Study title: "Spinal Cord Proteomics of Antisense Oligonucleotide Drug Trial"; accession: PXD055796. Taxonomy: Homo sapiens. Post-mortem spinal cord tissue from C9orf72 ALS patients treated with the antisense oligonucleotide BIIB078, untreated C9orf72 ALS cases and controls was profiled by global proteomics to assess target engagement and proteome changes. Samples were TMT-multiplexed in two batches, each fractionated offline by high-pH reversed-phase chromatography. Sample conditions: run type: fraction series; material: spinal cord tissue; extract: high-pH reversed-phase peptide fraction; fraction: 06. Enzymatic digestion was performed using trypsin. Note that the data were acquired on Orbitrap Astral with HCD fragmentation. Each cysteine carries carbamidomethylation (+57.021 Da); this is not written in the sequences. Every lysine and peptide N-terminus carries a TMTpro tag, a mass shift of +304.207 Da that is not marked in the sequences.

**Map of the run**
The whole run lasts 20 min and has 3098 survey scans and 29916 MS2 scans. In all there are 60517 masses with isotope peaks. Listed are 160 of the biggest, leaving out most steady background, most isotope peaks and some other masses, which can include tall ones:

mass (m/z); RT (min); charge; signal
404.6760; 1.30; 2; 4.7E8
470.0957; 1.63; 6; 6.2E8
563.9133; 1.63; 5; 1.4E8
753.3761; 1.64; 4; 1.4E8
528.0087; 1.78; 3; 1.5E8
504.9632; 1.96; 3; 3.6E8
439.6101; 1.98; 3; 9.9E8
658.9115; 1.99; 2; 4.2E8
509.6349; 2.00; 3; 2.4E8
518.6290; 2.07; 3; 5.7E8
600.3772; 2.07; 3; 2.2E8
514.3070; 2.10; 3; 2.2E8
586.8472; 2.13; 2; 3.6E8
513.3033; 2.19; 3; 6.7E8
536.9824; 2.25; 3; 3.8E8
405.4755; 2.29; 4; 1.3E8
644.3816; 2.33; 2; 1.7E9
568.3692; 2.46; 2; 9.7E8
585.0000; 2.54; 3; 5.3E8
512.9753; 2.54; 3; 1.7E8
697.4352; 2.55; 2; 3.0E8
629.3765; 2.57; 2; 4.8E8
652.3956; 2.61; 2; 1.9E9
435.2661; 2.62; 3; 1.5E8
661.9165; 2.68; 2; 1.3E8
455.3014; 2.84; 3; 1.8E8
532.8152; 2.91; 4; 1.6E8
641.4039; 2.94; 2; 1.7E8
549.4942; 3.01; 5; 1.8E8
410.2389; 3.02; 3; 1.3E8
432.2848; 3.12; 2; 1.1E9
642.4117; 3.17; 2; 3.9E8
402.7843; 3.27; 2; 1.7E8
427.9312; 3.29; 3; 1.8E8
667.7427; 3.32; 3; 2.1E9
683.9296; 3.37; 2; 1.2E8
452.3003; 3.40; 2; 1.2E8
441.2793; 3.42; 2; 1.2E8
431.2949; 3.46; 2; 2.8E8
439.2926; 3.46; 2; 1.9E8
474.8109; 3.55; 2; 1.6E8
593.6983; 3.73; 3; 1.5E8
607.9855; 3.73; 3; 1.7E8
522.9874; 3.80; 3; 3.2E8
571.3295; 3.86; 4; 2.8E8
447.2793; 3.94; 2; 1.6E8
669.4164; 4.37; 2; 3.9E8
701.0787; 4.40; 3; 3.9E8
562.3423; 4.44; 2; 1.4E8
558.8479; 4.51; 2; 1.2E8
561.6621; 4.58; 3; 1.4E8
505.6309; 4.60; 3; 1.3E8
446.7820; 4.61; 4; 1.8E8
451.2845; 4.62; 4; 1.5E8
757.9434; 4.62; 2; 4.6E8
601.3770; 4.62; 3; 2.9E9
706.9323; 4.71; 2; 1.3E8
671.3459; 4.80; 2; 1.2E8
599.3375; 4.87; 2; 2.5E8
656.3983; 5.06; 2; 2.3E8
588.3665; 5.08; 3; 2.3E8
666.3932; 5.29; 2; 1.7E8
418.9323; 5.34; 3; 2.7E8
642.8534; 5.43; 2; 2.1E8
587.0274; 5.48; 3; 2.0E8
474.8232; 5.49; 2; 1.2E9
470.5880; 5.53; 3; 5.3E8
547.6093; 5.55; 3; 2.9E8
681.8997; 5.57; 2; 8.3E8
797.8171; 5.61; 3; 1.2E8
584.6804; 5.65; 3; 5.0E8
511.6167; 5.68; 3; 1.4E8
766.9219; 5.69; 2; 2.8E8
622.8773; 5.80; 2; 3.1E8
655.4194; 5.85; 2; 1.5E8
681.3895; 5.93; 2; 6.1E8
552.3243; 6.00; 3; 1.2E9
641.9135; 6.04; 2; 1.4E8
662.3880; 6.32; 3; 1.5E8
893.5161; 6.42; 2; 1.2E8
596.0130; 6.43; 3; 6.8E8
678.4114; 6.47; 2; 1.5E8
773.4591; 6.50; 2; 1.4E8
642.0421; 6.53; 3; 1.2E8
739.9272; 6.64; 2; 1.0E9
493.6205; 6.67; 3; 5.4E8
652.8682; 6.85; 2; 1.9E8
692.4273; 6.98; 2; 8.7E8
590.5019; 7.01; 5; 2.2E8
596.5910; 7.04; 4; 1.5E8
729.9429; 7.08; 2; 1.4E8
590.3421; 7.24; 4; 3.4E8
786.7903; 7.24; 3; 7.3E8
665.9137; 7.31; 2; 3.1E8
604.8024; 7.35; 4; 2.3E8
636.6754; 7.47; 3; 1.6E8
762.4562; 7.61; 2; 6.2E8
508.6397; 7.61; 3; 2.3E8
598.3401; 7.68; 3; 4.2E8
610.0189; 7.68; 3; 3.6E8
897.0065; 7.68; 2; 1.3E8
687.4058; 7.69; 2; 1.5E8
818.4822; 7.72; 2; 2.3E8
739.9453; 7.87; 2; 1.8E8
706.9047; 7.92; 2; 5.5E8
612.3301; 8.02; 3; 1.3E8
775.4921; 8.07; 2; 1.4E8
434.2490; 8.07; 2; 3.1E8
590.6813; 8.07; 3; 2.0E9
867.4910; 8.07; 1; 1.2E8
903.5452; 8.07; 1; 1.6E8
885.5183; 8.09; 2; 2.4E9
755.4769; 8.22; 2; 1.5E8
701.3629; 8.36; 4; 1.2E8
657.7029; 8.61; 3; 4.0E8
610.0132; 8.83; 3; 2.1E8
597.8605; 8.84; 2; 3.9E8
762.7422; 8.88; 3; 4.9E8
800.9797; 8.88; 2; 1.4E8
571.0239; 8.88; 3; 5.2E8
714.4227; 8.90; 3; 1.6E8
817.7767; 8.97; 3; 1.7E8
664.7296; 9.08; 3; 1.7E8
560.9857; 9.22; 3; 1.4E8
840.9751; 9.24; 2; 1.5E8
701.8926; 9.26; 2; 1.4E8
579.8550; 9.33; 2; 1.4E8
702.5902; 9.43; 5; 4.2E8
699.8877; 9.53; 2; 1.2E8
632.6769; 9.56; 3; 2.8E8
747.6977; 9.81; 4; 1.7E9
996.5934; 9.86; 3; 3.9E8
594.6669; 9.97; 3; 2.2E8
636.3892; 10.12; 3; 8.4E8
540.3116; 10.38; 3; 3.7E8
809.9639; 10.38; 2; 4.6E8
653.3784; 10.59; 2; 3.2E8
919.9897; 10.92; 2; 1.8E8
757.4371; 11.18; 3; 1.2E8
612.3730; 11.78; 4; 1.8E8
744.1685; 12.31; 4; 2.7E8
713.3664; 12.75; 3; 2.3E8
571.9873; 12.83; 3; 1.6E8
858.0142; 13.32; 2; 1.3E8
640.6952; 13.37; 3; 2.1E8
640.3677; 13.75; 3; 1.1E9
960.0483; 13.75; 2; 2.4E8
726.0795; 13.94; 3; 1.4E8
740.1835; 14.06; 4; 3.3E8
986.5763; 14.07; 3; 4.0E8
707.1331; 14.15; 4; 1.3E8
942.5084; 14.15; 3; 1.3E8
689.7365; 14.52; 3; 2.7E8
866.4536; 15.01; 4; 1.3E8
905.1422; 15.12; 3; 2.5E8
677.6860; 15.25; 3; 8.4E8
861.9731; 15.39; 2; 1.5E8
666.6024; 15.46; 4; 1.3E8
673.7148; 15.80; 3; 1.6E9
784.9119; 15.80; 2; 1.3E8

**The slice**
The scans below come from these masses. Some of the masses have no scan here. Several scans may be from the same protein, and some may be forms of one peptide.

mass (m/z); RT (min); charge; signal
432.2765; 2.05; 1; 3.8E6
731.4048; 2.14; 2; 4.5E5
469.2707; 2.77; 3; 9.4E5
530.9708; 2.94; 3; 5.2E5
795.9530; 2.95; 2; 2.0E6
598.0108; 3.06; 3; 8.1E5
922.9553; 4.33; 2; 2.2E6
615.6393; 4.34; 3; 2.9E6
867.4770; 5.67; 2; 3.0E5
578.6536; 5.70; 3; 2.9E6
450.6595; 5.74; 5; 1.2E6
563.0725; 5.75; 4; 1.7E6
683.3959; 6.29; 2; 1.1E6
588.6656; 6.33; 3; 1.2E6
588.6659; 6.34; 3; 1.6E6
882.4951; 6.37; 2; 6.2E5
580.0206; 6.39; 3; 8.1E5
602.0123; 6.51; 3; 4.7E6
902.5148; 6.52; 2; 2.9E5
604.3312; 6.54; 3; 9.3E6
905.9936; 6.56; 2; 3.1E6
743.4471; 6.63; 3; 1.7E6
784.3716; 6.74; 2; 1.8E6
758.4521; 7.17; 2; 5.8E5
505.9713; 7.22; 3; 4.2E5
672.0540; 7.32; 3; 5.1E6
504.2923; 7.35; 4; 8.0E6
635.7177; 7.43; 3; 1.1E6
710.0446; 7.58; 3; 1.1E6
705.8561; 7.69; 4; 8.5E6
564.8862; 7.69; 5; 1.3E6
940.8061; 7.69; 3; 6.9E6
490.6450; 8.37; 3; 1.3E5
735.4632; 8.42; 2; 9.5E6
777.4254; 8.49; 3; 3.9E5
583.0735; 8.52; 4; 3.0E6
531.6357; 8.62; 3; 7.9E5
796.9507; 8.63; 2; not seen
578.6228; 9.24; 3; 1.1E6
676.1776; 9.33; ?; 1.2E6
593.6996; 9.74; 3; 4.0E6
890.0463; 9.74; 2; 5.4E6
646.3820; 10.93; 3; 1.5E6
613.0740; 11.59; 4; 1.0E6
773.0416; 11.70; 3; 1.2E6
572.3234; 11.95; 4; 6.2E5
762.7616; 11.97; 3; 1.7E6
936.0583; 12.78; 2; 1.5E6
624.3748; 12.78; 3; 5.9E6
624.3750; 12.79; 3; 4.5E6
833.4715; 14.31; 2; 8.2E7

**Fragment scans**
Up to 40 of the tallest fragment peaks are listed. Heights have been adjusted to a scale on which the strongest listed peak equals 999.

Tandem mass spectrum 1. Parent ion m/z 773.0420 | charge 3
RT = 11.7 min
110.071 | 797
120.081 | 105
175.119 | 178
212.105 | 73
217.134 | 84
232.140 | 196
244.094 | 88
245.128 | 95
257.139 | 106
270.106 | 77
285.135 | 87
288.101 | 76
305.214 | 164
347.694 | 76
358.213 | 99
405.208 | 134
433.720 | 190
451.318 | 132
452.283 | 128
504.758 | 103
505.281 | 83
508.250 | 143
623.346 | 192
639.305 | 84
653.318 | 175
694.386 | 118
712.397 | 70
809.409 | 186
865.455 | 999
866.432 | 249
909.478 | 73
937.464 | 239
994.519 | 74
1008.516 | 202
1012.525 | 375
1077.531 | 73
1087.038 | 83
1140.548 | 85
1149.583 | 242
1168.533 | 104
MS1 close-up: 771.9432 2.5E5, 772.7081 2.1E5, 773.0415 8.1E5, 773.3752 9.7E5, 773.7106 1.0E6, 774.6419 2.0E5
Explained peaks: 175.119: y1; 232.140: y2; 508.250: y4; 865.455: y7; 1012.525: y8; 1149.583: y9; 452.283: b1; 623.346: b3; 694.386: b4; 809.409: b5; 866.432: b6; 937.464: b7; 1168.533: b9; 994.519: y8-H2O; 909.478: a7; 1140.548: a9; 217.134: internal-FP-CO; 244.094: internal-ADG; 245.128: internal-FP; 257.139: internal-HF-CO; 285.135: internal-HF; 358.213: internal-PFI; 505.281: internal-FPFI; 110.071: immonium H; 120.081: immonium F; 305.214: intact tag
Proposed peptide: FGNADGAACHFPFIFEGR - almost certain, 99%

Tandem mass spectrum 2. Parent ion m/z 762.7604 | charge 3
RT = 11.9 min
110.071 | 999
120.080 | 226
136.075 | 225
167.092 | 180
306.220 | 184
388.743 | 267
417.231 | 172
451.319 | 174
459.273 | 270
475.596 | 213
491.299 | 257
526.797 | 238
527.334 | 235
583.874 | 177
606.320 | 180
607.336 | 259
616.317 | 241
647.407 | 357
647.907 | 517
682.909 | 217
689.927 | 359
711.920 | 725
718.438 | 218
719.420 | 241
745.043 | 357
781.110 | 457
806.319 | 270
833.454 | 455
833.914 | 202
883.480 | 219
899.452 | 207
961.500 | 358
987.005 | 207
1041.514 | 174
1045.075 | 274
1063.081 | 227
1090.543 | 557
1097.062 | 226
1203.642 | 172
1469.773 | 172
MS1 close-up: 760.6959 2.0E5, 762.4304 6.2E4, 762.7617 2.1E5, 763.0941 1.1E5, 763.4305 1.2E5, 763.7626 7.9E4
Explained peaks: 451.319: y1; 388.743: y4++; 491.299: b1; 606.320: b2; 833.454: b4; 961.500: b5; 1090.543: b6; 1203.642: b7; 110.071: immonium H
Proposed peptide: WDNIQELLGHPVEK - almost certain, 99%

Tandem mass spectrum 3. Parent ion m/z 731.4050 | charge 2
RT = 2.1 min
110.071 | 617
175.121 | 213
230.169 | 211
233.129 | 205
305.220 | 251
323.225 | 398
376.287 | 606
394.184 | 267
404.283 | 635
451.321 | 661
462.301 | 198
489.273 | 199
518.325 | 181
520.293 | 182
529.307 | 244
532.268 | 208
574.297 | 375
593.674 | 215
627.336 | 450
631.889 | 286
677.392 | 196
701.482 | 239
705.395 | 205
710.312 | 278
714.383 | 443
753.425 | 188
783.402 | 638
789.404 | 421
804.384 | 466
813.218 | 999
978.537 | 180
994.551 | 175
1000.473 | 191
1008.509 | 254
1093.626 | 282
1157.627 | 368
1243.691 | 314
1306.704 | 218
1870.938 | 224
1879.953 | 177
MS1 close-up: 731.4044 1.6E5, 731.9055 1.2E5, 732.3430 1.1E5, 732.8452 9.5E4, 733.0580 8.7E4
Explained peaks: 451.321: y1; 404.283: b1; 376.287: a1
Proposed peptide: VM(+15.99)NSQMK - about even, 60%; VMNSQM(+15.99)K - less likely, 30%
These differ only in where the modification sits.

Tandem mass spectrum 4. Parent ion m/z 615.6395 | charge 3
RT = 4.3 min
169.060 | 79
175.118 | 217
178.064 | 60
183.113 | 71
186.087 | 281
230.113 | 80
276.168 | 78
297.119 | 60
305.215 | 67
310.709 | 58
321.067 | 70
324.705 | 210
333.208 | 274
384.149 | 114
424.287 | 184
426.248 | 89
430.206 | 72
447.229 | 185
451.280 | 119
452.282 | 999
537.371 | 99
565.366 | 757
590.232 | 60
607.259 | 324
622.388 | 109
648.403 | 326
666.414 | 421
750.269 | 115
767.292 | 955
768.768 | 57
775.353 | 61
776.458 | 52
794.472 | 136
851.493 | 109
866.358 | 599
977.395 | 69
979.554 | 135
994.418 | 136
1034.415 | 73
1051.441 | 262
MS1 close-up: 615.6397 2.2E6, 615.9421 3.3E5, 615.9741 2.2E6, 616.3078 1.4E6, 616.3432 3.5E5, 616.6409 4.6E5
Explained peaks: 175.118: y1; 276.168: y2; 447.229: y4; 607.259: y5; 767.292: y6; 384.149: y6++; 866.358: y7; 994.418: y8; 1051.441: y9; 452.282: b1; 565.366: b2; 666.414: b3; 794.472: b4; 851.493: b5; 979.554: b6; 430.206: y4-NH3; 590.232: y5-NH3; 750.269: y6-NH3; 977.395: y8-NH3; 1034.415: y9-NH3; 648.403: b3-H2O; 776.458: b4-H2O; 424.287: a1; 537.371: a2; 186.087: internal-QG; 230.113: internal-TQ; 321.067: internal-CC; 305.215: intact tag
Proposed peptide: FLTQGQVCCNGTR - almost certain, 99%

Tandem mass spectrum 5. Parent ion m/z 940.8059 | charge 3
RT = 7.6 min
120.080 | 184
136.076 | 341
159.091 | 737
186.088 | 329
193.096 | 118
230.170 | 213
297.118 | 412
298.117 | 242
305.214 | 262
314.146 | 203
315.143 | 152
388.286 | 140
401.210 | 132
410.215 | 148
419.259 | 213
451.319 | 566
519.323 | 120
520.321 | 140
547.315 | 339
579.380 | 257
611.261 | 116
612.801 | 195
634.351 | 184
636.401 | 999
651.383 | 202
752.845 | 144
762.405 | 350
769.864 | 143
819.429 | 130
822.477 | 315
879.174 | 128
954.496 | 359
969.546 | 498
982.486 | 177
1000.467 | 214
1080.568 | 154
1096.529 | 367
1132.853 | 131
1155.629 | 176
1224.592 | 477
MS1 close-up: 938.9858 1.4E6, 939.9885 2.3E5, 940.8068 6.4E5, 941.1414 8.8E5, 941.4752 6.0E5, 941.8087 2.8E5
Explained peaks: 451.319: y1; 579.380: y2; 636.401: y3; 822.477: y4; 969.546: y5; 419.259: b1; 547.315: b2; 634.351: b3; 762.405: b4; 819.429: b5; 982.486: b6; 1096.529: b7; 1224.592: b8; 1080.568: y6-NH3; 519.323: a2; 954.496: a6; 186.088: internal-QG; 314.146: internal-QQG; 315.143: internal-QW; 120.080: immonium F; 136.076: immonium Y; 159.091: immonium W; 305.214: intact tag
Proposed peptide: NQSQGYNQWQQGQFWGQK - almost certain, 99%

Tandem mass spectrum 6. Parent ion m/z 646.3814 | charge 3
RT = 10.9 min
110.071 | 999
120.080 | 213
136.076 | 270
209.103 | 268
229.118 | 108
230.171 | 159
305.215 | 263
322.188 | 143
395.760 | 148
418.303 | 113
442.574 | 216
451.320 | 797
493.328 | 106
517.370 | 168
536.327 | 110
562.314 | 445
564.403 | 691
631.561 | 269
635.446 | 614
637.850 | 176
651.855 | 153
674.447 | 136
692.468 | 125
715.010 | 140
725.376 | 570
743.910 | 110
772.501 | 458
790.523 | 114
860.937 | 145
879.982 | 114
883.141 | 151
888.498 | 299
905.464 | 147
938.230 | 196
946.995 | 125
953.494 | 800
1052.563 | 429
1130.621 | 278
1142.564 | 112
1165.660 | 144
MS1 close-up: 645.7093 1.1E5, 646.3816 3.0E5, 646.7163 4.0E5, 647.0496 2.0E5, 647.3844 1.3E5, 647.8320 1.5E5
Explained peaks: 451.320: y1; 564.403: y2; 635.446: y3; 772.501: y4; 562.314: b2; 725.376: b3; 953.494: b5; 1052.563: b6; 1165.660: b7; 651.855: b8++; 743.910: b10++; 209.103: internal-HA; 229.118: internal-LD; 322.188: internal-LHA; 110.071: immonium H; 136.076: immonium Y; 305.215: intact tag
Proposed peptide: EQYLDVLHALK - almost certain, 99%

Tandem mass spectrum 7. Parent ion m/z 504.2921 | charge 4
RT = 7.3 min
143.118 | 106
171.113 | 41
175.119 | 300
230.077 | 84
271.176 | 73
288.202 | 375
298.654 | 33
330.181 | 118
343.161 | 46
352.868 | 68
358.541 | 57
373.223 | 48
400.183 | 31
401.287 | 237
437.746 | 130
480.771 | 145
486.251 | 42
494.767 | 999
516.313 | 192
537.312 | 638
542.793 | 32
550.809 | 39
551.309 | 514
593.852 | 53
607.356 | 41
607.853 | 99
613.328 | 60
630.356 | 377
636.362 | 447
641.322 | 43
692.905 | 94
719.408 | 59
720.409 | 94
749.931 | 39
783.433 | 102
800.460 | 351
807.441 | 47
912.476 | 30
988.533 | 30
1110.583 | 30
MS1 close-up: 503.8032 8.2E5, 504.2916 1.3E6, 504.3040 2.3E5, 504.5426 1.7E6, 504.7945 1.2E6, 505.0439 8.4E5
Explained peaks: 175.119: y1; 288.202: y2; 401.287: y3; 516.313: y4; 630.356: y5; 800.460: y7; 373.223: b3++; 437.746: b4++; 988.533: b5; 494.767: b5++; 330.181: b5+++; 551.309: b6++; 607.853: b7++; 636.362: b8++; 692.905: b9++; 749.931: b10++; 807.441: b11++; 271.176: y2-NH3; 613.328: y5-NH3; 783.433: y7-NH3; 486.251: b5-NH3++; 542.793: b6-NH3++; 143.118: internal-IG-CO; 171.113: internal-IG; 230.077: internal-ND; 343.161: internal-IND; 400.183: internal-GIND
Proposed peptide: FRHENIIGINDIIR - almost certain, 99%

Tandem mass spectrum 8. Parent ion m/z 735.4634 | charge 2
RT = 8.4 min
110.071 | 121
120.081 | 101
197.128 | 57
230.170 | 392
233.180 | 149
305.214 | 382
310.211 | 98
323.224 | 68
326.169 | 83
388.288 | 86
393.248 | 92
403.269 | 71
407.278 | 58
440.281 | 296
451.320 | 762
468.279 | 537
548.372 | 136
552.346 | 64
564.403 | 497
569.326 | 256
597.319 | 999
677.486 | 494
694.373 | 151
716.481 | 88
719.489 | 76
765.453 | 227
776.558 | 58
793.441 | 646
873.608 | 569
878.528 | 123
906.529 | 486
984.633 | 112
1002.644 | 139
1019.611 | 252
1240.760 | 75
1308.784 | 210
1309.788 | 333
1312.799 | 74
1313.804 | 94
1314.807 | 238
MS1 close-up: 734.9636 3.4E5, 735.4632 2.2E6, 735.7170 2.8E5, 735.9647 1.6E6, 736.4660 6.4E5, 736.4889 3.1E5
Explained peaks: 451.320: y1; 564.403: y2; 677.486: y3; 776.558: y4; 873.608: y5; 1002.644: y6; 468.279: b1; 597.319: b2; 694.373: b3; 793.441: b4; 906.529: b5; 1019.611: b6; 984.633: y6-H2O; 440.281: a1; 569.326: a2; 878.528: a5; 197.128: internal-PV; 310.211: internal-PVL; 326.169: internal-EPV; 305.214: intact tag
Proposed peptide: YEPVLLK - almost certain, 99%

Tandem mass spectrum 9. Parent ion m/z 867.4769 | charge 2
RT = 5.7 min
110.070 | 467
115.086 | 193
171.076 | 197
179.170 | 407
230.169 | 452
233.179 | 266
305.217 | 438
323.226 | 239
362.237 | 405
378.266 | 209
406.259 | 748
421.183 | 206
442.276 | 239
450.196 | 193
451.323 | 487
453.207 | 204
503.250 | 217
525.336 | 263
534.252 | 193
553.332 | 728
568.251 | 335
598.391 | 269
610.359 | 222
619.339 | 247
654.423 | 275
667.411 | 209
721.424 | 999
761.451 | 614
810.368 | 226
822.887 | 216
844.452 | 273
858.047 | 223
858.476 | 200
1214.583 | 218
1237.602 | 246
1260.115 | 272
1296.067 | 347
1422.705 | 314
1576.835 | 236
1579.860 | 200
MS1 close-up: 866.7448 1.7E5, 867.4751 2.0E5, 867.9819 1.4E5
Explained peaks: 451.323: y1; 598.391: y2; 761.451: y3; 406.259: b1; 553.332: b2; 721.424: b4; 858.476: b5; 378.266: a1; 525.336: a2; 421.183: internal-PAHD; 110.070: immonium H; 305.217: intact tag
Proposed peptide: TFPAHDYFK - almost certain, 99%

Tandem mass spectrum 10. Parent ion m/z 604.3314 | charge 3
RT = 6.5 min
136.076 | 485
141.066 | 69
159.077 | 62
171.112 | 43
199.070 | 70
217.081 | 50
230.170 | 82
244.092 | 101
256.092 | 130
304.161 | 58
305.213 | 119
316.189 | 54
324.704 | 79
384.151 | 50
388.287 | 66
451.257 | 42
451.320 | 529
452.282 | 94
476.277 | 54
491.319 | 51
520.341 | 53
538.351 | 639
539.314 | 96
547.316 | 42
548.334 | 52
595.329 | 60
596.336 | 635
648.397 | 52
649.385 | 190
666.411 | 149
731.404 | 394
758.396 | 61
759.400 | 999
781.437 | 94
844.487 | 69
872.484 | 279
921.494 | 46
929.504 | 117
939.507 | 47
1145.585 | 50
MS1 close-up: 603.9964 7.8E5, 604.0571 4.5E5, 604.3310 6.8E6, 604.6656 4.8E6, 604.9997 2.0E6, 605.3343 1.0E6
Explained peaks: 451.320: y1; 538.351: y2; 666.411: y3; 781.437: y4; 939.507: y6; 452.282: b1; 539.314: b2; 596.336: b3; 759.400: b4; 872.484: b5; 929.504: b6; 1145.585: b8; 520.341: y2-H2O; 648.397: y3-H2O; 649.385: y3-NH3; 324.704: y3-H2O++; 921.494: y6-H2O; 731.404: a4; 844.487: a5; 141.066: internal-GT-H2O; 159.077: internal-GT; 171.112: internal-LG; 199.070: internal-TD-H2O; 217.081: internal-TD; 244.092: internal-DQ; 136.076: immonium Y; 305.213: intact tag
Proposed peptide: FSGYLGTDQSK - almost certain, 99%

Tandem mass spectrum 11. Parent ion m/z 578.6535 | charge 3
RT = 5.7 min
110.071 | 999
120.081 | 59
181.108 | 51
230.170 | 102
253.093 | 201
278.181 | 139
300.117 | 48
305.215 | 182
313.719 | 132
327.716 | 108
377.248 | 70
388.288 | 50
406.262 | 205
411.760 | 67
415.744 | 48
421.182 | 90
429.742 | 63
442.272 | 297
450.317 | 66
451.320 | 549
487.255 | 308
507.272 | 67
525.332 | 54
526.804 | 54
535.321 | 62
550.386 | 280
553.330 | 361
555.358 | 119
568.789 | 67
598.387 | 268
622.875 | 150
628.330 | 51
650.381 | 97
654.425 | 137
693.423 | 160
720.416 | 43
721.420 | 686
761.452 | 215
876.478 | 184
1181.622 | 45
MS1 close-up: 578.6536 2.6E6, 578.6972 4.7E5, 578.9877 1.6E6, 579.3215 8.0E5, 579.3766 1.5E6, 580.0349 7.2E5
Same neutral mass as scan 9, at another charge and at about the same time. Recurring here: that scan's b1, b2, b4, y1, y2 and y3.
Explained peaks: 451.320: y1; 598.387: y2; 761.452: y3; 876.478: y4; 507.272: y5++; 1181.622: y7; 406.262: b1; 553.330: b2; 650.381: b3; 721.420: b4; 429.742: b5++; 487.255: b6++; 568.789: b7++; 535.321: b2-H2O; 525.332: a2; 693.423: a4; 253.093: internal-HD; 421.182: internal-PAHD; 110.071: immonium H; 120.081: immonium F; 305.215: intact tag
Proposed peptide: TFPAHDYFK - almost certain, 99%

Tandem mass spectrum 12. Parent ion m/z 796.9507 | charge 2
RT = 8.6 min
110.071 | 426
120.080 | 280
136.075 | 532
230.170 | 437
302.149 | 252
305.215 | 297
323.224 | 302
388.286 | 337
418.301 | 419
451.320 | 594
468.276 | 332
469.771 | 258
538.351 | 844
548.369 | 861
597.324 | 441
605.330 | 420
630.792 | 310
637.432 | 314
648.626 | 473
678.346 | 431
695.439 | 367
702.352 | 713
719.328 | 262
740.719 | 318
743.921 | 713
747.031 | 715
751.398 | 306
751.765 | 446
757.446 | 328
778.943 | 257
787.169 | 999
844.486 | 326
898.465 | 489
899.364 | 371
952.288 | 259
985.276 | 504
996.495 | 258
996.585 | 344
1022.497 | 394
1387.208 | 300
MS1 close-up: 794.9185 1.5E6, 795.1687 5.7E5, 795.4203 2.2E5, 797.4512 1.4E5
Explained peaks: 451.320: y1; 548.369: y2; 695.439: y3; 996.585: y6; 468.276: b1; 597.324: b2; 751.398: b4; 898.465: b5; 302.149: internal-PGF; 120.080: immonium F; 136.075: immonium Y; 305.215: intact tag
Proposed peptide: YEPGFFPK - almost certain, 99%

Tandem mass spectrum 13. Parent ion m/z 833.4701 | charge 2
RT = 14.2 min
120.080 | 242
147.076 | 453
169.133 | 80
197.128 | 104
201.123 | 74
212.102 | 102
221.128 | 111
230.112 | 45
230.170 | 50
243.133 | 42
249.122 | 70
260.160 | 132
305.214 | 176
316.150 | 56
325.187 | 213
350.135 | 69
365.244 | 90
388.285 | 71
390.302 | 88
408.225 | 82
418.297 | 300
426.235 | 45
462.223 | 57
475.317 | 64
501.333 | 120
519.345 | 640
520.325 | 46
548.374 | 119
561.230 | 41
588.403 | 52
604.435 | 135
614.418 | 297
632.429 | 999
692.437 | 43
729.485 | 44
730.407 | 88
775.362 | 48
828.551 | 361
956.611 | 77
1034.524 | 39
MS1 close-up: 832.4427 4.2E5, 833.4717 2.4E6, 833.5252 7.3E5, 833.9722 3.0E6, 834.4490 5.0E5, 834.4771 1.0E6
Explained peaks: nothing assigned
Proposed peptide: no confident match

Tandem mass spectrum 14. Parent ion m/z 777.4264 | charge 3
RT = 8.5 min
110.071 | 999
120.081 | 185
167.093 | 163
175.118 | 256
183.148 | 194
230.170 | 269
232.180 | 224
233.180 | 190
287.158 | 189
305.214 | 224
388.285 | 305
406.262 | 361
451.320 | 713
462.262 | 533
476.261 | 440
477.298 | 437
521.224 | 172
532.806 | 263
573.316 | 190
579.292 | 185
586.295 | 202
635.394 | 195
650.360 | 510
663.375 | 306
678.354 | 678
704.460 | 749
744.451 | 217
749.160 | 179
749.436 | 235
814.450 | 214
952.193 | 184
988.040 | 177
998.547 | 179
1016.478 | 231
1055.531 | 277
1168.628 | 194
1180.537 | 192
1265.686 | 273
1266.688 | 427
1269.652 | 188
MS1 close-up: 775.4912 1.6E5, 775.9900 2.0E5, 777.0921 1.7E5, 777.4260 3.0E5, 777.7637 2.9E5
Explained peaks: 175.118: y1; 1055.531: y9; 1168.628: y10; 1265.686: y11; 573.316: b2; 287.158: b2++; 814.450: b5; 476.261: b6++; 532.806: b7++; 110.071: immonium H; 305.214: intact tag; 1266.688: y11 M+1
Proposed peptide: MHLAGHLPLGPQLEQLDR at M+1 - about even, 60%

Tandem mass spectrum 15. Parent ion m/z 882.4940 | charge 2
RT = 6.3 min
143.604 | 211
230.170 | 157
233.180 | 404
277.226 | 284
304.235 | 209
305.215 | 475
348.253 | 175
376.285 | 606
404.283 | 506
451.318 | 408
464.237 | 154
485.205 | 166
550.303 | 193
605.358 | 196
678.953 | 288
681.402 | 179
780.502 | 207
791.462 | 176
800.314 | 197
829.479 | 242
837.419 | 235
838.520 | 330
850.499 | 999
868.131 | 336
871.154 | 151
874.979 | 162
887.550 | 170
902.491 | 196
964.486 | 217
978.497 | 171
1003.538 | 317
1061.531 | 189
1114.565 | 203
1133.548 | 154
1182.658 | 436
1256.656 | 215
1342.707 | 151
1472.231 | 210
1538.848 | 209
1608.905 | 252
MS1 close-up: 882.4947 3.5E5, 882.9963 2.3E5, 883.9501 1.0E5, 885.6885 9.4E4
Explained peaks: 451.318: y1; 404.283: b1; 605.358: b4; 791.462: b6; 1256.656: y9-NH3; 1342.707: y10-H2O; 902.491: b7-H2O; 1003.538: b8-CH4SO; 376.285: a1; 850.499: p-CH4SO++; 305.215: intact tag
Proposed peptide: VSGGVSEM(+15.99)VFK - highly likely, 90%

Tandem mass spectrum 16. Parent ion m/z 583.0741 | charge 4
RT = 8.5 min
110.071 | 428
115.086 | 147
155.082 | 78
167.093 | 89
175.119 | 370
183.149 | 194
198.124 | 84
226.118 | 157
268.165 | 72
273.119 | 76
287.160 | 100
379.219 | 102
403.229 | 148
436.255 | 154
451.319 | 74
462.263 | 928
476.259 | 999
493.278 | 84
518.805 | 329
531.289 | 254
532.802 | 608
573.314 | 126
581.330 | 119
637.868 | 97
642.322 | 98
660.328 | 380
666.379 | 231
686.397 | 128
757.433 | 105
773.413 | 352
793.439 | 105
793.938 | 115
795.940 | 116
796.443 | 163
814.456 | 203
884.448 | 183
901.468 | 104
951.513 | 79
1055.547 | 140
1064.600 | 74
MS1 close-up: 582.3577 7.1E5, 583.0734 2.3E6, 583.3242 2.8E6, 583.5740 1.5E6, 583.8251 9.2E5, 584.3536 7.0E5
Explained peaks: 175.119: y1; 403.229: y3; 531.289: y4; 660.328: y5; 773.413: y6; 901.468: y7; 1055.547: y9; 436.255: b1; 573.314: b2; 287.160: b2++; 686.397: b3; 757.433: b4; 379.219: b4++; 814.456: b5; 951.513: b6; 476.259: b6++; 1064.600: b7; 532.802: b7++; 581.330: b8++; 637.868: b9++; 666.379: b10++; 273.119: y2-NH3; 642.322: y5-H2O; 884.448: y7-NH3; 796.443: b5-H2O; 155.082: internal-GP; 198.124: internal-PQ-CO; 226.118: internal-PQ; 268.165: internal-PLG; 493.278: internal-PLGPQ; 110.071: immonium H
Proposed peptide: MHLAGHLPLGPQLEQLDR - almost certain, 99%

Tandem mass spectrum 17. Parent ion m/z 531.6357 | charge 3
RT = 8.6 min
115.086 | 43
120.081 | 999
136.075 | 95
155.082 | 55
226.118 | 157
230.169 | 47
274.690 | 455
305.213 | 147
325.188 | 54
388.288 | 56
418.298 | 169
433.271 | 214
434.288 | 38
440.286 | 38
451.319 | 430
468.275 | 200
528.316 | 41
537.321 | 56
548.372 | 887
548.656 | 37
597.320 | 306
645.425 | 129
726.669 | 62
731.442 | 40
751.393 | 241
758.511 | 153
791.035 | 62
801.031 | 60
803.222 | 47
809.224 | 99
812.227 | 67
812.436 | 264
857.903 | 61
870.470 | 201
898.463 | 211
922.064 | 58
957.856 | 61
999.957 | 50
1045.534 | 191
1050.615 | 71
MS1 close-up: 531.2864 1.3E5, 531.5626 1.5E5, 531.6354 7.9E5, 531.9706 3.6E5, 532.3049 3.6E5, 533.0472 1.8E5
Same neutral mass as scan 12, in a different charge state and at about the same time. Shared peaks include scan 12's b1, b2, b4, b5, y1 and y2.
Explained peaks: 451.319: y1; 548.372: y2; 274.690: y2++; 468.275: b1; 597.320: b2; 751.393: b4; 898.463: b5; 1045.534: b6; 440.286: a1; 870.470: a5; 155.082: internal-PG; 120.081: immonium F; 136.075: immonium Y; 305.213: intact tag
Proposed peptide: YEPGFFPK - almost certain, 99%

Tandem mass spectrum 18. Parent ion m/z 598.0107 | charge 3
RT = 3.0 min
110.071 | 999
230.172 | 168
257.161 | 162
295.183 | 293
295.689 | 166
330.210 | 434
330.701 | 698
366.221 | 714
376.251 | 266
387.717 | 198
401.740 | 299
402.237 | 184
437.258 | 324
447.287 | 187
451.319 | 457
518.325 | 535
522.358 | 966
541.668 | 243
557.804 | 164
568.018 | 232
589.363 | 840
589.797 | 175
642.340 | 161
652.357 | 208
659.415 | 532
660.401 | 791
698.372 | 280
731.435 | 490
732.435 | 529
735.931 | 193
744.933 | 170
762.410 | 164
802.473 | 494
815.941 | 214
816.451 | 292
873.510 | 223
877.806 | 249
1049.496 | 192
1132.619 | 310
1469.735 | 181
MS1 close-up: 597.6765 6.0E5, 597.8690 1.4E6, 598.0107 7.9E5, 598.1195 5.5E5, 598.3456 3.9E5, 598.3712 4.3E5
Explained peaks: 451.319: y1; 522.358: y2; 659.415: y3; 330.210: y3++; 376.251: b1; 447.287: b2; 518.325: b3; 589.363: b4; 660.401: b5; 731.435: b6; 802.473: b7; 873.510: b8; 1132.619: b10; 557.804: y8-NH3++; 110.071: immonium H; 732.435: b6 M+1
Proposed peptide: AAAAAAAAQMHAK at M+1 - almost certain, 99%

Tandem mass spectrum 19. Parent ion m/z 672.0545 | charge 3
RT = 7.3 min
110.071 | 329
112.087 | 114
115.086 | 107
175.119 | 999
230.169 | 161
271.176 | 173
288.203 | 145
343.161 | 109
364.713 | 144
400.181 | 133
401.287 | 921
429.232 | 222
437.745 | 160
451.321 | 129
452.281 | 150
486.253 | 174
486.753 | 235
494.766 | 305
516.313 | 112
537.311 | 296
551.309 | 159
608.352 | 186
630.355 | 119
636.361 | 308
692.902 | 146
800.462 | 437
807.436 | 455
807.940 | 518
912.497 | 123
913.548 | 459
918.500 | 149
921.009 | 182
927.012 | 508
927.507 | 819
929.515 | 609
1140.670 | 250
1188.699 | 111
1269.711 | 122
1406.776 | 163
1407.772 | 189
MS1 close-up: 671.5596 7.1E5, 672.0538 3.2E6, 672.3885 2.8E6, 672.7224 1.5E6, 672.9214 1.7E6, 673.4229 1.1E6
The same neutral mass as scan 7, in a different charge state and at about the same time. Recurring here: that scan's b9++, b11++, y1, y2, y3, y4, y5 and y7.
Explained peaks: 175.119: y1; 288.203: y2; 401.287: y3; 516.313: y4; 630.355: y5; 800.462: y7; 913.548: y8; 1140.670: y10; 1269.711: y11; 1406.776: y12; 452.281: b1; 437.745: b4++; 494.766: b5++; 551.309: b6++; 636.361: b8++; 692.902: b9++; 807.436: b11++; 271.176: y2-NH3; 364.713: b3-NH3++; 429.232: b4-NH3++; 486.253: b5-NH3++; 343.161: internal-IND; 400.181: internal-GIND; 110.071: immonium H; 112.087: immonium R-NH3; 807.940: b11++ M+1; 1407.772: y12 M+1
Proposed peptide: FRHENIIGINDIIR - almost certain, 99%

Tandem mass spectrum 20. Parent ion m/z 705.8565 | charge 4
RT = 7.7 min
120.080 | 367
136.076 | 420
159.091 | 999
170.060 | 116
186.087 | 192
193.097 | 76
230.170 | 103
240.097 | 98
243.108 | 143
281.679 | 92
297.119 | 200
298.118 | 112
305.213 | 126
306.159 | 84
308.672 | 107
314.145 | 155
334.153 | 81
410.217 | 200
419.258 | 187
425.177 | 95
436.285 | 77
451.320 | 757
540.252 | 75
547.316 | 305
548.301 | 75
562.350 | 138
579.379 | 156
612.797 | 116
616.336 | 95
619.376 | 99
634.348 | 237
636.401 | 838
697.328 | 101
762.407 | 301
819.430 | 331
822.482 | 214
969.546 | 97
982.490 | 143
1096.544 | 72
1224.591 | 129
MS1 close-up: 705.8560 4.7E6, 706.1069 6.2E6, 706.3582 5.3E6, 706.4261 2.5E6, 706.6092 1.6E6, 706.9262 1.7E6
The same neutral mass as scan 5, at another charge and at about the same time. The peaks in common include that scan's b6, b7, b8, y1, y2, y3, y4 and y5.
Explained peaks: 451.320: y1; 579.379: y2; 636.401: y3; 822.482: y4; 969.546: y5; 419.258: b1; 547.316: b2; 634.348: b3; 762.407: b4; 819.430: b5; 982.490: b6; 1096.544: b7; 1224.591: b8; 562.350: y2-NH3; 281.679: y2-NH3++; 619.376: y3-NH3; 616.336: b3-H2O; 186.087: internal-QG; 243.108: internal-NQ; 306.159: internal-FW-CO; 314.145: internal-QQG; 334.153: internal-FW; 120.080: immonium F; 136.076: immonium Y; 159.091: immonium W; 305.213: intact tag
Proposed peptide: NQSQGYNQWQQGQFWGQK - almost certain, 99%

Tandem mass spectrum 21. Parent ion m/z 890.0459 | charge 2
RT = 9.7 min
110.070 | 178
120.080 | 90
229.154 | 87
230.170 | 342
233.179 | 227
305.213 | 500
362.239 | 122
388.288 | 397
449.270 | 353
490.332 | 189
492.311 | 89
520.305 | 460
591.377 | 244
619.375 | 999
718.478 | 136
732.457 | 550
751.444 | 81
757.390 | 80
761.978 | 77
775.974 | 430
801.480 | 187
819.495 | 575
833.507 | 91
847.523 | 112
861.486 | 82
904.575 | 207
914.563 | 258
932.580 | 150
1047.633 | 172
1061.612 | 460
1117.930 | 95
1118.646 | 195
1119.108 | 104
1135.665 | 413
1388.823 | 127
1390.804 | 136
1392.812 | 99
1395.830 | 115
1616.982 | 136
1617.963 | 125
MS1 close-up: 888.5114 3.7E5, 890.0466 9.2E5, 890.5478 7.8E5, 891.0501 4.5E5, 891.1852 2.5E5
Explained peaks: 229.154: y2; 718.478: y4; 847.523: y5; 1047.633: y7; 362.239: b1; 449.270: b2; 520.305: b3; 619.375: b4; 732.457: b5; 819.495: b6; 932.580: b7; 1061.612: b8; 1118.646: b9; 775.974: b10++; 801.480: b6-H2O; 914.563: b7-H2O; 492.311: a3; 591.377: a4; 904.575: a7; 490.332: internal-GK; 305.213: intact tag
Proposed peptide: GSAVISLEGKPL - almost certain, 99%

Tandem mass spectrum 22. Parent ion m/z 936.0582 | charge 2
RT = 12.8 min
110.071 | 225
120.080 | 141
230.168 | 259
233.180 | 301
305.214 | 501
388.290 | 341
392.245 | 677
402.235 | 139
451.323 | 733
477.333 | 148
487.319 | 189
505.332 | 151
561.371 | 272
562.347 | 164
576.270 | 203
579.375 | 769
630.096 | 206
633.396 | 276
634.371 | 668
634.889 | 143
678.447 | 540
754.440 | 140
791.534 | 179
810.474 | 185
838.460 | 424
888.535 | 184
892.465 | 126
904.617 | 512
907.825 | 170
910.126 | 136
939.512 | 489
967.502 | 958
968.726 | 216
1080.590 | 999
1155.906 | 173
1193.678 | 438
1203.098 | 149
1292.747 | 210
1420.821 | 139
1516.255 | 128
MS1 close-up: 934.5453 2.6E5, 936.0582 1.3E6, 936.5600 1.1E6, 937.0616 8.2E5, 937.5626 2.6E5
Explained peaks: 451.323: y1; 579.375: y2; 678.447: y3; 791.534: y4; 904.617: y5; 392.245: b1; 505.332: b2; 634.371: b3; 838.460: b5; 967.502: b6; 1080.590: b7; 1193.678: b8; 1292.747: b9; 1420.821: b10; 561.371: y2-H2O; 562.347: y2-NH3; 487.319: b2-H2O; 477.333: a2; 810.474: a5; 939.512: a6; 120.080: immonium F; 305.214: intact tag
Proposed peptide: SIEGFEILVQK - almost certain, 99%

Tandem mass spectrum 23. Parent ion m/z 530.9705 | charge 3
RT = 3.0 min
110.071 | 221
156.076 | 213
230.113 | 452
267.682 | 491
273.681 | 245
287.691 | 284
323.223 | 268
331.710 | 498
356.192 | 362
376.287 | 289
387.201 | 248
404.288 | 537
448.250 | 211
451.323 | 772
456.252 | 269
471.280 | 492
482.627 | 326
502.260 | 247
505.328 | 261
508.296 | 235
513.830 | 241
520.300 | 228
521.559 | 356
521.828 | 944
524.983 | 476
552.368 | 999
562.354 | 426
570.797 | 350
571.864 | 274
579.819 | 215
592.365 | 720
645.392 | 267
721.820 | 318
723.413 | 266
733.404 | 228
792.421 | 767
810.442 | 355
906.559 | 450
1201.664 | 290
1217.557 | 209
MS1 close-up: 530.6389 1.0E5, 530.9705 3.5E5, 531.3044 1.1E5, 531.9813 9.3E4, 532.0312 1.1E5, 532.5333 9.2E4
Explained peaks: 451.323: y1; 552.368: y2; 404.288: b1; 505.328: b2; 592.365: b3; 723.413: b4; 810.442: b5; 267.682: y2-H2O++; 331.710: y3-H2O++; 792.421: b5-H2O; 376.287: a1
Proposed peptide: VTSMSTQTK - almost certain, 99%

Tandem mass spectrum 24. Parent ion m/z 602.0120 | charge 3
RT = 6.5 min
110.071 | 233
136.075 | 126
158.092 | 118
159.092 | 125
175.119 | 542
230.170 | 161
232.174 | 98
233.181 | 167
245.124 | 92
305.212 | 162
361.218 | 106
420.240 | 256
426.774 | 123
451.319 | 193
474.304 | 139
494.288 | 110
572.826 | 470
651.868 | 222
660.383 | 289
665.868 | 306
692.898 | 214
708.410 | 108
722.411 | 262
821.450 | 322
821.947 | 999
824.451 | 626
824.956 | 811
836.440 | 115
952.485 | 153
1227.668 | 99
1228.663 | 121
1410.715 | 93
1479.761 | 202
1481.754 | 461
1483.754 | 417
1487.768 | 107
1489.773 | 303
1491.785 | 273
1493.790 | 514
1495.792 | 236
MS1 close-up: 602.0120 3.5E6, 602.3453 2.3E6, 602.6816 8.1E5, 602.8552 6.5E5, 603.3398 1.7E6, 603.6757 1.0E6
Explained peaks: 175.119: y1; 361.218: y3; 474.304: y4; 660.383: y5; 952.485: y7; 692.898: y8++; 420.240: b1; 426.774: b2++; 572.826: b4++; 665.868: b5++; 722.411: b6++; 158.092: y1-NH3; 245.124: y2-NH3; 136.075: immonium Y; 159.092: immonium W; 305.212: intact tag
Proposed peptide: DKYEWLVSR - almost certain, 99%

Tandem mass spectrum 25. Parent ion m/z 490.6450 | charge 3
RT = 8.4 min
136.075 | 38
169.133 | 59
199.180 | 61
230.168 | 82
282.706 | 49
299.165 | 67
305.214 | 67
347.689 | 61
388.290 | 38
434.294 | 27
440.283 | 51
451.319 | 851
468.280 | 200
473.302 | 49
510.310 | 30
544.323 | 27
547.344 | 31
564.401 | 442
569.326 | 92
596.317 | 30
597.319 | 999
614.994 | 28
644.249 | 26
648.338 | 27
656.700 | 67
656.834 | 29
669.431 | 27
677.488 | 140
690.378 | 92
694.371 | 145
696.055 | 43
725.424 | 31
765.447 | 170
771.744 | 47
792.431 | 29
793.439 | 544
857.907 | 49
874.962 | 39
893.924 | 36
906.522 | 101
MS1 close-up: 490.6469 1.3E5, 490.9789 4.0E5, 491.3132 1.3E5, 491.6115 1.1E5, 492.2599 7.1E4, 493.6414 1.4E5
Same neutral mass as scan 8, in a different charge state and at about the same time. The peaks in common include scan 8's b1, b2, b3, b4, b5, y1, y2 and y3.
Explained peaks: 451.319: y1; 564.401: y2; 282.706: y2++; 677.488: y3; 468.280: b1; 597.319: b2; 694.371: b3; 793.439: b4; 906.522: b5; 434.294: y1-NH3; 440.283: a1; 569.326: a2; 765.447: a4; 136.075: immonium Y; 305.214: intact tag
Proposed peptide: YEPVLLK - almost certain, 99%

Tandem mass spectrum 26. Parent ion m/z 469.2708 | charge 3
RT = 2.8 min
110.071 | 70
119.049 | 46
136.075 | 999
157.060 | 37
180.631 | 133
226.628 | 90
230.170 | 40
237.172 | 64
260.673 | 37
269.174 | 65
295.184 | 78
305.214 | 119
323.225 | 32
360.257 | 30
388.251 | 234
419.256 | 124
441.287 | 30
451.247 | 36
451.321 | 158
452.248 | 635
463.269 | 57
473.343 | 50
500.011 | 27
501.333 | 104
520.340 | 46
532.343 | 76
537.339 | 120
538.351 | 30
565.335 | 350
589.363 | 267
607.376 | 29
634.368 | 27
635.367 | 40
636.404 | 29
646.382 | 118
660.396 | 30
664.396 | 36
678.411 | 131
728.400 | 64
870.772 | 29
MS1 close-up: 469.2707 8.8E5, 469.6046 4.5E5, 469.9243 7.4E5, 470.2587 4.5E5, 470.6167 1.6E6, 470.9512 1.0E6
Explained peaks: 451.321: y1; 538.351: y2; 607.376: y3; 678.411: y4; 452.248: b1; 565.335: b2; 728.400: b3; 520.340: y2-H2O; 260.673: y2-H2O++; 589.363: y3-H2O; 295.184: y3-H2O++; 660.396: y4-H2O; 501.333: b2-CH4SO; 664.396: b3-CH4SO; 537.339: a2; 463.269: p-H2O+++; 157.060: internal-S(-18.01)S; 136.075: immonium Y; 305.214: intact tag
Proposed peptide: M(+15.99)IYAS(-18.01)SK - about even, 50%; M(+15.99)IYASS(-18.01)K - about even, 40%
These differ only in where the modification sits.

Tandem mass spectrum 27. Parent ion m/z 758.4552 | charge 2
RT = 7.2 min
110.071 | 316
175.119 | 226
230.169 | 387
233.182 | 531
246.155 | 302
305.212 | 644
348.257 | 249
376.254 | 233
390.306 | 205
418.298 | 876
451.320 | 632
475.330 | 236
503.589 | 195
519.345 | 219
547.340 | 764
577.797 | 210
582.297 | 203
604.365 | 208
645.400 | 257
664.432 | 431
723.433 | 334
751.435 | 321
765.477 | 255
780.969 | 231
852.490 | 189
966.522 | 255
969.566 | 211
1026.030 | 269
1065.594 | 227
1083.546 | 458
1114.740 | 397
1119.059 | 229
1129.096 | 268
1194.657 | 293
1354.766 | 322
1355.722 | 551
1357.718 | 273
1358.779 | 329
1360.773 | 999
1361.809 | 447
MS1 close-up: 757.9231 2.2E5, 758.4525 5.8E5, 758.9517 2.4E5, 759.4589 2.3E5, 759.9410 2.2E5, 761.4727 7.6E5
Explained peaks: 451.320: y1; 664.432: y3; 765.477: y4; 969.566: y6; 418.298: b1; 547.340: b2; 604.365: b3; 751.435: b4; 852.490: b5; 966.522: b6; 1065.594: b7; 390.306: a1; 519.345: a2; 723.433: a4; 305.212: intact tag
Proposed peptide: IEGFTNVK - almost certain, 99%

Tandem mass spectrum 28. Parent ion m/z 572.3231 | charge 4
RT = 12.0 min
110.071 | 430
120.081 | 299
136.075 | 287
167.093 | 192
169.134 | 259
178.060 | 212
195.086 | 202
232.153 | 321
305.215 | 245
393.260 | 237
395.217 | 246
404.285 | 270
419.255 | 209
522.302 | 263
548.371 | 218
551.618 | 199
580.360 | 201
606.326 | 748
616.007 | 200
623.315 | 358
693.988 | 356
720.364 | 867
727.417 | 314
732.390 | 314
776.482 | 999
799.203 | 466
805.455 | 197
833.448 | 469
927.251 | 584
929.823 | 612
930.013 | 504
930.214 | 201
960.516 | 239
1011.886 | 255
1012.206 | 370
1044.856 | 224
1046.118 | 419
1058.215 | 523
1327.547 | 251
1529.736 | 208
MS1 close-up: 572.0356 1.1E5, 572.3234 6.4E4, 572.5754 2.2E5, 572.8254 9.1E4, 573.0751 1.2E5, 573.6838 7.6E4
Explained peaks: 580.360: y2; 776.482: y4; 727.417: y10++; 606.326: b2; 720.364: b3; 833.448: b4; 805.455: a4; 110.071: immonium H; 305.215: intact tag
Proposed peptide: WDNIQELLGHPVEK - more likely than not, 70%

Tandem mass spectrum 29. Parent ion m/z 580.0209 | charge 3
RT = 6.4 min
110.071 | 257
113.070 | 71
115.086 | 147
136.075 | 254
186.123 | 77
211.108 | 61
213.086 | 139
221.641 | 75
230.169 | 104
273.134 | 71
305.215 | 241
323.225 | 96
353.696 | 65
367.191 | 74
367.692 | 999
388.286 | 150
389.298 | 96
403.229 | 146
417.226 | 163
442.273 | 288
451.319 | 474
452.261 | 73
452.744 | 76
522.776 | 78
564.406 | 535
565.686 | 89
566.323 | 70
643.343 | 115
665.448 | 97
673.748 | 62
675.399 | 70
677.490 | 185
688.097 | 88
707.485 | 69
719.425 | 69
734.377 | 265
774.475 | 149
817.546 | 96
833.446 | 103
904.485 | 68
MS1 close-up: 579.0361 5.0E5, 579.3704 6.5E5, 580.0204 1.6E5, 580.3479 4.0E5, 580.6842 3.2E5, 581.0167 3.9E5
Explained peaks: 451.319: y1; 564.406: y2; 677.490: y3; 442.273: b1; 221.641: b1++; 734.377: b3; 367.692: b3++; 833.446: b4; 417.226: b4++; 904.485: b5; 452.744: b5++; 110.071: immonium H; 136.075: immonium Y; 305.215: intact tag
Proposed peptide: HYEVARLLK at M+1 - highly likely, 90%

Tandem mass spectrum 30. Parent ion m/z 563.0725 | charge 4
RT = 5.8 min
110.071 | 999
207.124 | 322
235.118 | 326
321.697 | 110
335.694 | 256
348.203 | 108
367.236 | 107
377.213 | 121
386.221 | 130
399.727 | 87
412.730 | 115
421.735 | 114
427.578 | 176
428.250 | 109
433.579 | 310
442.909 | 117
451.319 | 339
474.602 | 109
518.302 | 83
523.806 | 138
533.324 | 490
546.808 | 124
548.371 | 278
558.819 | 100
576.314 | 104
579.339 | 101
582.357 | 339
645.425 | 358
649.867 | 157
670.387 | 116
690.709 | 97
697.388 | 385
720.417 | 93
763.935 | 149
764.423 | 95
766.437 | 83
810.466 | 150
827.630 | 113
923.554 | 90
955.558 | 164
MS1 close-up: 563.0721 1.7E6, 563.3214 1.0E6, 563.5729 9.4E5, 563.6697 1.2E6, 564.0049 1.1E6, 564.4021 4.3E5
Explained peaks: 451.319: y1; 582.357: y2; 697.388: y3; 810.466: y4; 923.554: y5; 579.339: y7++; 533.324: b2; 670.387: b3; 335.694: b3++; 386.221: b4++; 421.735: b5++; 955.558: b6; 546.808: b7++; 442.909: b9+++; 720.417: b10++; 518.302: b11+++; 377.213: b4-H2O++; 412.730: b5-H2O++; 558.819: p-NH3++++; 207.124: internal-HP-CO; 235.118: internal-HP; 348.203: internal-IHP; 576.314: internal-PHLLD; 110.071: immonium H
Proposed peptide: IDHTAIHPHLLDMK - almost certain, 99%

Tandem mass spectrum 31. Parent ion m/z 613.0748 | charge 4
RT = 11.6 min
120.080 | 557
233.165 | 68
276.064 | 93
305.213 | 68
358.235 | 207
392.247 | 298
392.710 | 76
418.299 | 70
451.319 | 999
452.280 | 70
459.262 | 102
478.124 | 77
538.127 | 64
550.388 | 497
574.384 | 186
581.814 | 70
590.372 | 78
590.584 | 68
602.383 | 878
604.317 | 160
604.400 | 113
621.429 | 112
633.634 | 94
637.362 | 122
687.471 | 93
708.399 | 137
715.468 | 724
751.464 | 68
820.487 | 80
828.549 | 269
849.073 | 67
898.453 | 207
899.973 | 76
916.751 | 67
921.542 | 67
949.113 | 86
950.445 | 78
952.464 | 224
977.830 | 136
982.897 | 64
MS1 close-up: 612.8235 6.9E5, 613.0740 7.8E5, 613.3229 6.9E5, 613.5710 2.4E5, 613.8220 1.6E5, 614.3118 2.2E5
Explained peaks: 451.319: y1; 550.388: y2; 621.429: y3; 392.247: b1; 602.383: b3; 715.468: b4; 828.549: b5; 604.400: y3-NH3; 574.384: a3; 687.471: a4; 276.064: internal-DC; 478.124: internal-SDCD; 538.127: internal-DCDM(+15.99); 120.080: immonium F; 305.213: intact tag
Proposed peptide: SPLIIFSDCDM(+15.99)NNAVK at M+1 - highly likely, 90%

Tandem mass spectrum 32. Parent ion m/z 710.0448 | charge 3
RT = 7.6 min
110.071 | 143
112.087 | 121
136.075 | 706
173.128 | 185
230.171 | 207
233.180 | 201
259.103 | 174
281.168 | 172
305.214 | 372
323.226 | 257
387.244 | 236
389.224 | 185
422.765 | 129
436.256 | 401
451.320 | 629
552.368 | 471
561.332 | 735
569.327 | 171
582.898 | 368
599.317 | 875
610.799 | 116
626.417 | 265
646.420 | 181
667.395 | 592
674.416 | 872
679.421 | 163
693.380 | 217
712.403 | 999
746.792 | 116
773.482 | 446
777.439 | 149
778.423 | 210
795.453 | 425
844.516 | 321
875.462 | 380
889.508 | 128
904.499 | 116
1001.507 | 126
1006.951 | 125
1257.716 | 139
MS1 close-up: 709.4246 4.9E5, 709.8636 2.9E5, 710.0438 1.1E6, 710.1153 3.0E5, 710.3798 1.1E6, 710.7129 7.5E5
Explained peaks: 451.320: y1; 552.368: y2; 667.395: y3; 795.453: y4; 436.256: b1; 599.317: b2; 712.403: b3; 875.462: b4; 777.439: y4-H2O; 778.423: y4-NH3; 389.224: y4-H2O++; 1001.507: b6-H2O; 259.103: internal-SGN; 136.075: immonium Y; 305.214: intact tag
Proposed peptide: MYIYSGNSLQDTK - almost certain, 99%

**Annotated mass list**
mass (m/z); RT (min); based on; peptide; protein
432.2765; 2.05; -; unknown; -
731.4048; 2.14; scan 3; VM(+15.99)NSQMK (site uncertain); CHMP2B
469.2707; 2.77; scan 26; M(+15.99)IYAS(-18.01)SK (site uncertain); CFL1 (or a close relative)
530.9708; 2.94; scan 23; VTSMSTQTK; CHMP2B
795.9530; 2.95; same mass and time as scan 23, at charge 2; VTSMSTQTK; CHMP2B
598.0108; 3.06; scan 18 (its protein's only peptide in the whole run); AAAAAAAAQMHAK at M+1; MTCL3 (rests on one peptide)
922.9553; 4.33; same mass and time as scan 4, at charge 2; FLTQGQVCCNGTR; ALDH9A1
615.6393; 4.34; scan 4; FLTQGQVCCNGTR; ALDH9A1
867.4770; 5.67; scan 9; TFPAHDYFK; RABGAP1 (or a close relative)
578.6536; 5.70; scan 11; TFPAHDYFK; RABGAP1 (or a close relative)
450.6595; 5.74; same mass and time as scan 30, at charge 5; IDHTAIHPHLLDMK; DENND5A
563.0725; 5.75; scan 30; IDHTAIHPHLLDMK; DENND5A
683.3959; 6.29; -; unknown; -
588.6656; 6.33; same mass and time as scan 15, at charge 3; VSGGVSEM(+15.99)VFK; PTPRZ1
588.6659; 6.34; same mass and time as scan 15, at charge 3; VSGGVSEM(+15.99)VFK; PTPRZ1
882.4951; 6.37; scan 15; VSGGVSEM(+15.99)VFK; PTPRZ1
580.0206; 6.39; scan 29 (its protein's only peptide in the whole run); HYEVARLLK at M+1; GIPC1 (rests on one peptide)
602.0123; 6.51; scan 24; DKYEWLVSR; ARHGAP35
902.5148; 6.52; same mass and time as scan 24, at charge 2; DKYEWLVSR; ARHGAP35
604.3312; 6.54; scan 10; FSGYLGTDQSK; ESD
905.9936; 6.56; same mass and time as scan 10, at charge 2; FSGYLGTDQSK; ESD
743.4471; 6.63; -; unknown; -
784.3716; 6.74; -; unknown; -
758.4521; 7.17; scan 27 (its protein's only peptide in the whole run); IEGFTNVK; GIPC1 (rests on one peptide)
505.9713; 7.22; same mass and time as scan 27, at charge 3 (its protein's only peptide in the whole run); IEGFTNVK; GIPC1 (rests on one peptide)
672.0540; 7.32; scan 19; FRHENIIGINDIIR; MAPK1
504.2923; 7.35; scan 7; FRHENIIGINDIIR; MAPK1
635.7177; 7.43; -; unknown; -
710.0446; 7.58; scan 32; MYIYSGNSLQDTK; PHAF1
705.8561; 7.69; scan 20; NQSQGYNQWQQGQFWGQK; HNRNPU
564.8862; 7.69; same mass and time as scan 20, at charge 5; NQSQGYNQWQQGQFWGQK; HNRNPU
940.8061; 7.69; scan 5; NQSQGYNQWQQGQFWGQK; HNRNPU
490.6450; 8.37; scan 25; YEPVLLK; PTPRZ1
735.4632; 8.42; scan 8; YEPVLLK; PTPRZ1
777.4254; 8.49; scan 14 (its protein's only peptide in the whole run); MHLAGHLPLGPQLEQLDR at M+1 (uncertain); LIMK1, if the peptide is right (rests on one peptide)
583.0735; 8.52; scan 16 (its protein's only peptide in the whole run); MHLAGHLPLGPQLEQLDR; LIMK1 (rests on one peptide)
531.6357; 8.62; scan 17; YEPGFFPK; DENND5A
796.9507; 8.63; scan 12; YEPGFFPK; DENND5A
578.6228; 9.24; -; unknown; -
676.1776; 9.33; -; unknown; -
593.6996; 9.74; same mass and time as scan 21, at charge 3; GSAVISLEGKPL; CFL1
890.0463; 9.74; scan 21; GSAVISLEGKPL; CFL1
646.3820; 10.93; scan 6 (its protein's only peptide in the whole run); EQYLDVLHALK; TBC1D7 (rests on one peptide)
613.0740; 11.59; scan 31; SPLIIFSDCDM(+15.99)NNAVK at M+1; ALDH9A1
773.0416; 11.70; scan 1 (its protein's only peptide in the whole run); FGNADGAACHFPFIFEGR; MMP9 (rests on one peptide)
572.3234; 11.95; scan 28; WDNIQELLGHPVEK (uncertain); PHAF1, if the peptide is right
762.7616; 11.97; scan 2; WDNIQELLGHPVEK; PHAF1
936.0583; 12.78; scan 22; SIEGFEILVQK; MTM1
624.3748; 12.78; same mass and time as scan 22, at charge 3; SIEGFEILVQK; MTM1
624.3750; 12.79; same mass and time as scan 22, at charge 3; SIEGFEILVQK; MTM1
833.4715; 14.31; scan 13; unknown; -

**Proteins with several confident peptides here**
- Scans 2 and 32: 2 peptides of Phagosome assembly factor 1 (PHAF1, Q9BSU1). These scans cover residues 171-183 and 351-364 of its 422 residues. Scan 28 may belong here too.
- Scans 3 and 23: 2 peptides of Charged multivesicular body protein 2b (CHMP2B, Q9UQN3). These scans cover residues 82-97 of its 213 residues.
- Scans 4 and 31: 2 peptides of 4-trimethylaminobutyraldehyde dehydrogenase (ALDH9A1, P49189). These scans cover residues 259-274 and 281-293 of its 494 residues.
- Scans 8, 15 and 25: 2 peptides of Receptor-type tyrosine-protein phosphatase zeta (PTPRZ1, P23471). These scans cover residues 112-122 and 1269-1275 of its 2315 residues.
- Scans 12, 17 and 30: 2 peptides of DENN domain-containing protein 5A (DENND5A, Q6IQ26). These scans cover residues 646-659 and 665-672 of its 1287 residues.
- Scans 21 and 26: 2 peptides of Cofilin-1 (CFL1, P23528). These scans cover residues 115-121 and 155-166 of its 166 residues. 1 of the peptides could also come from a close relative.
- Scans 27 and 29: 2 peptides of PDZ domain-containing protein GIPC1 (GIPC1, O14908). These scans cover residues 73-80 and 191-199 of its 333 residues.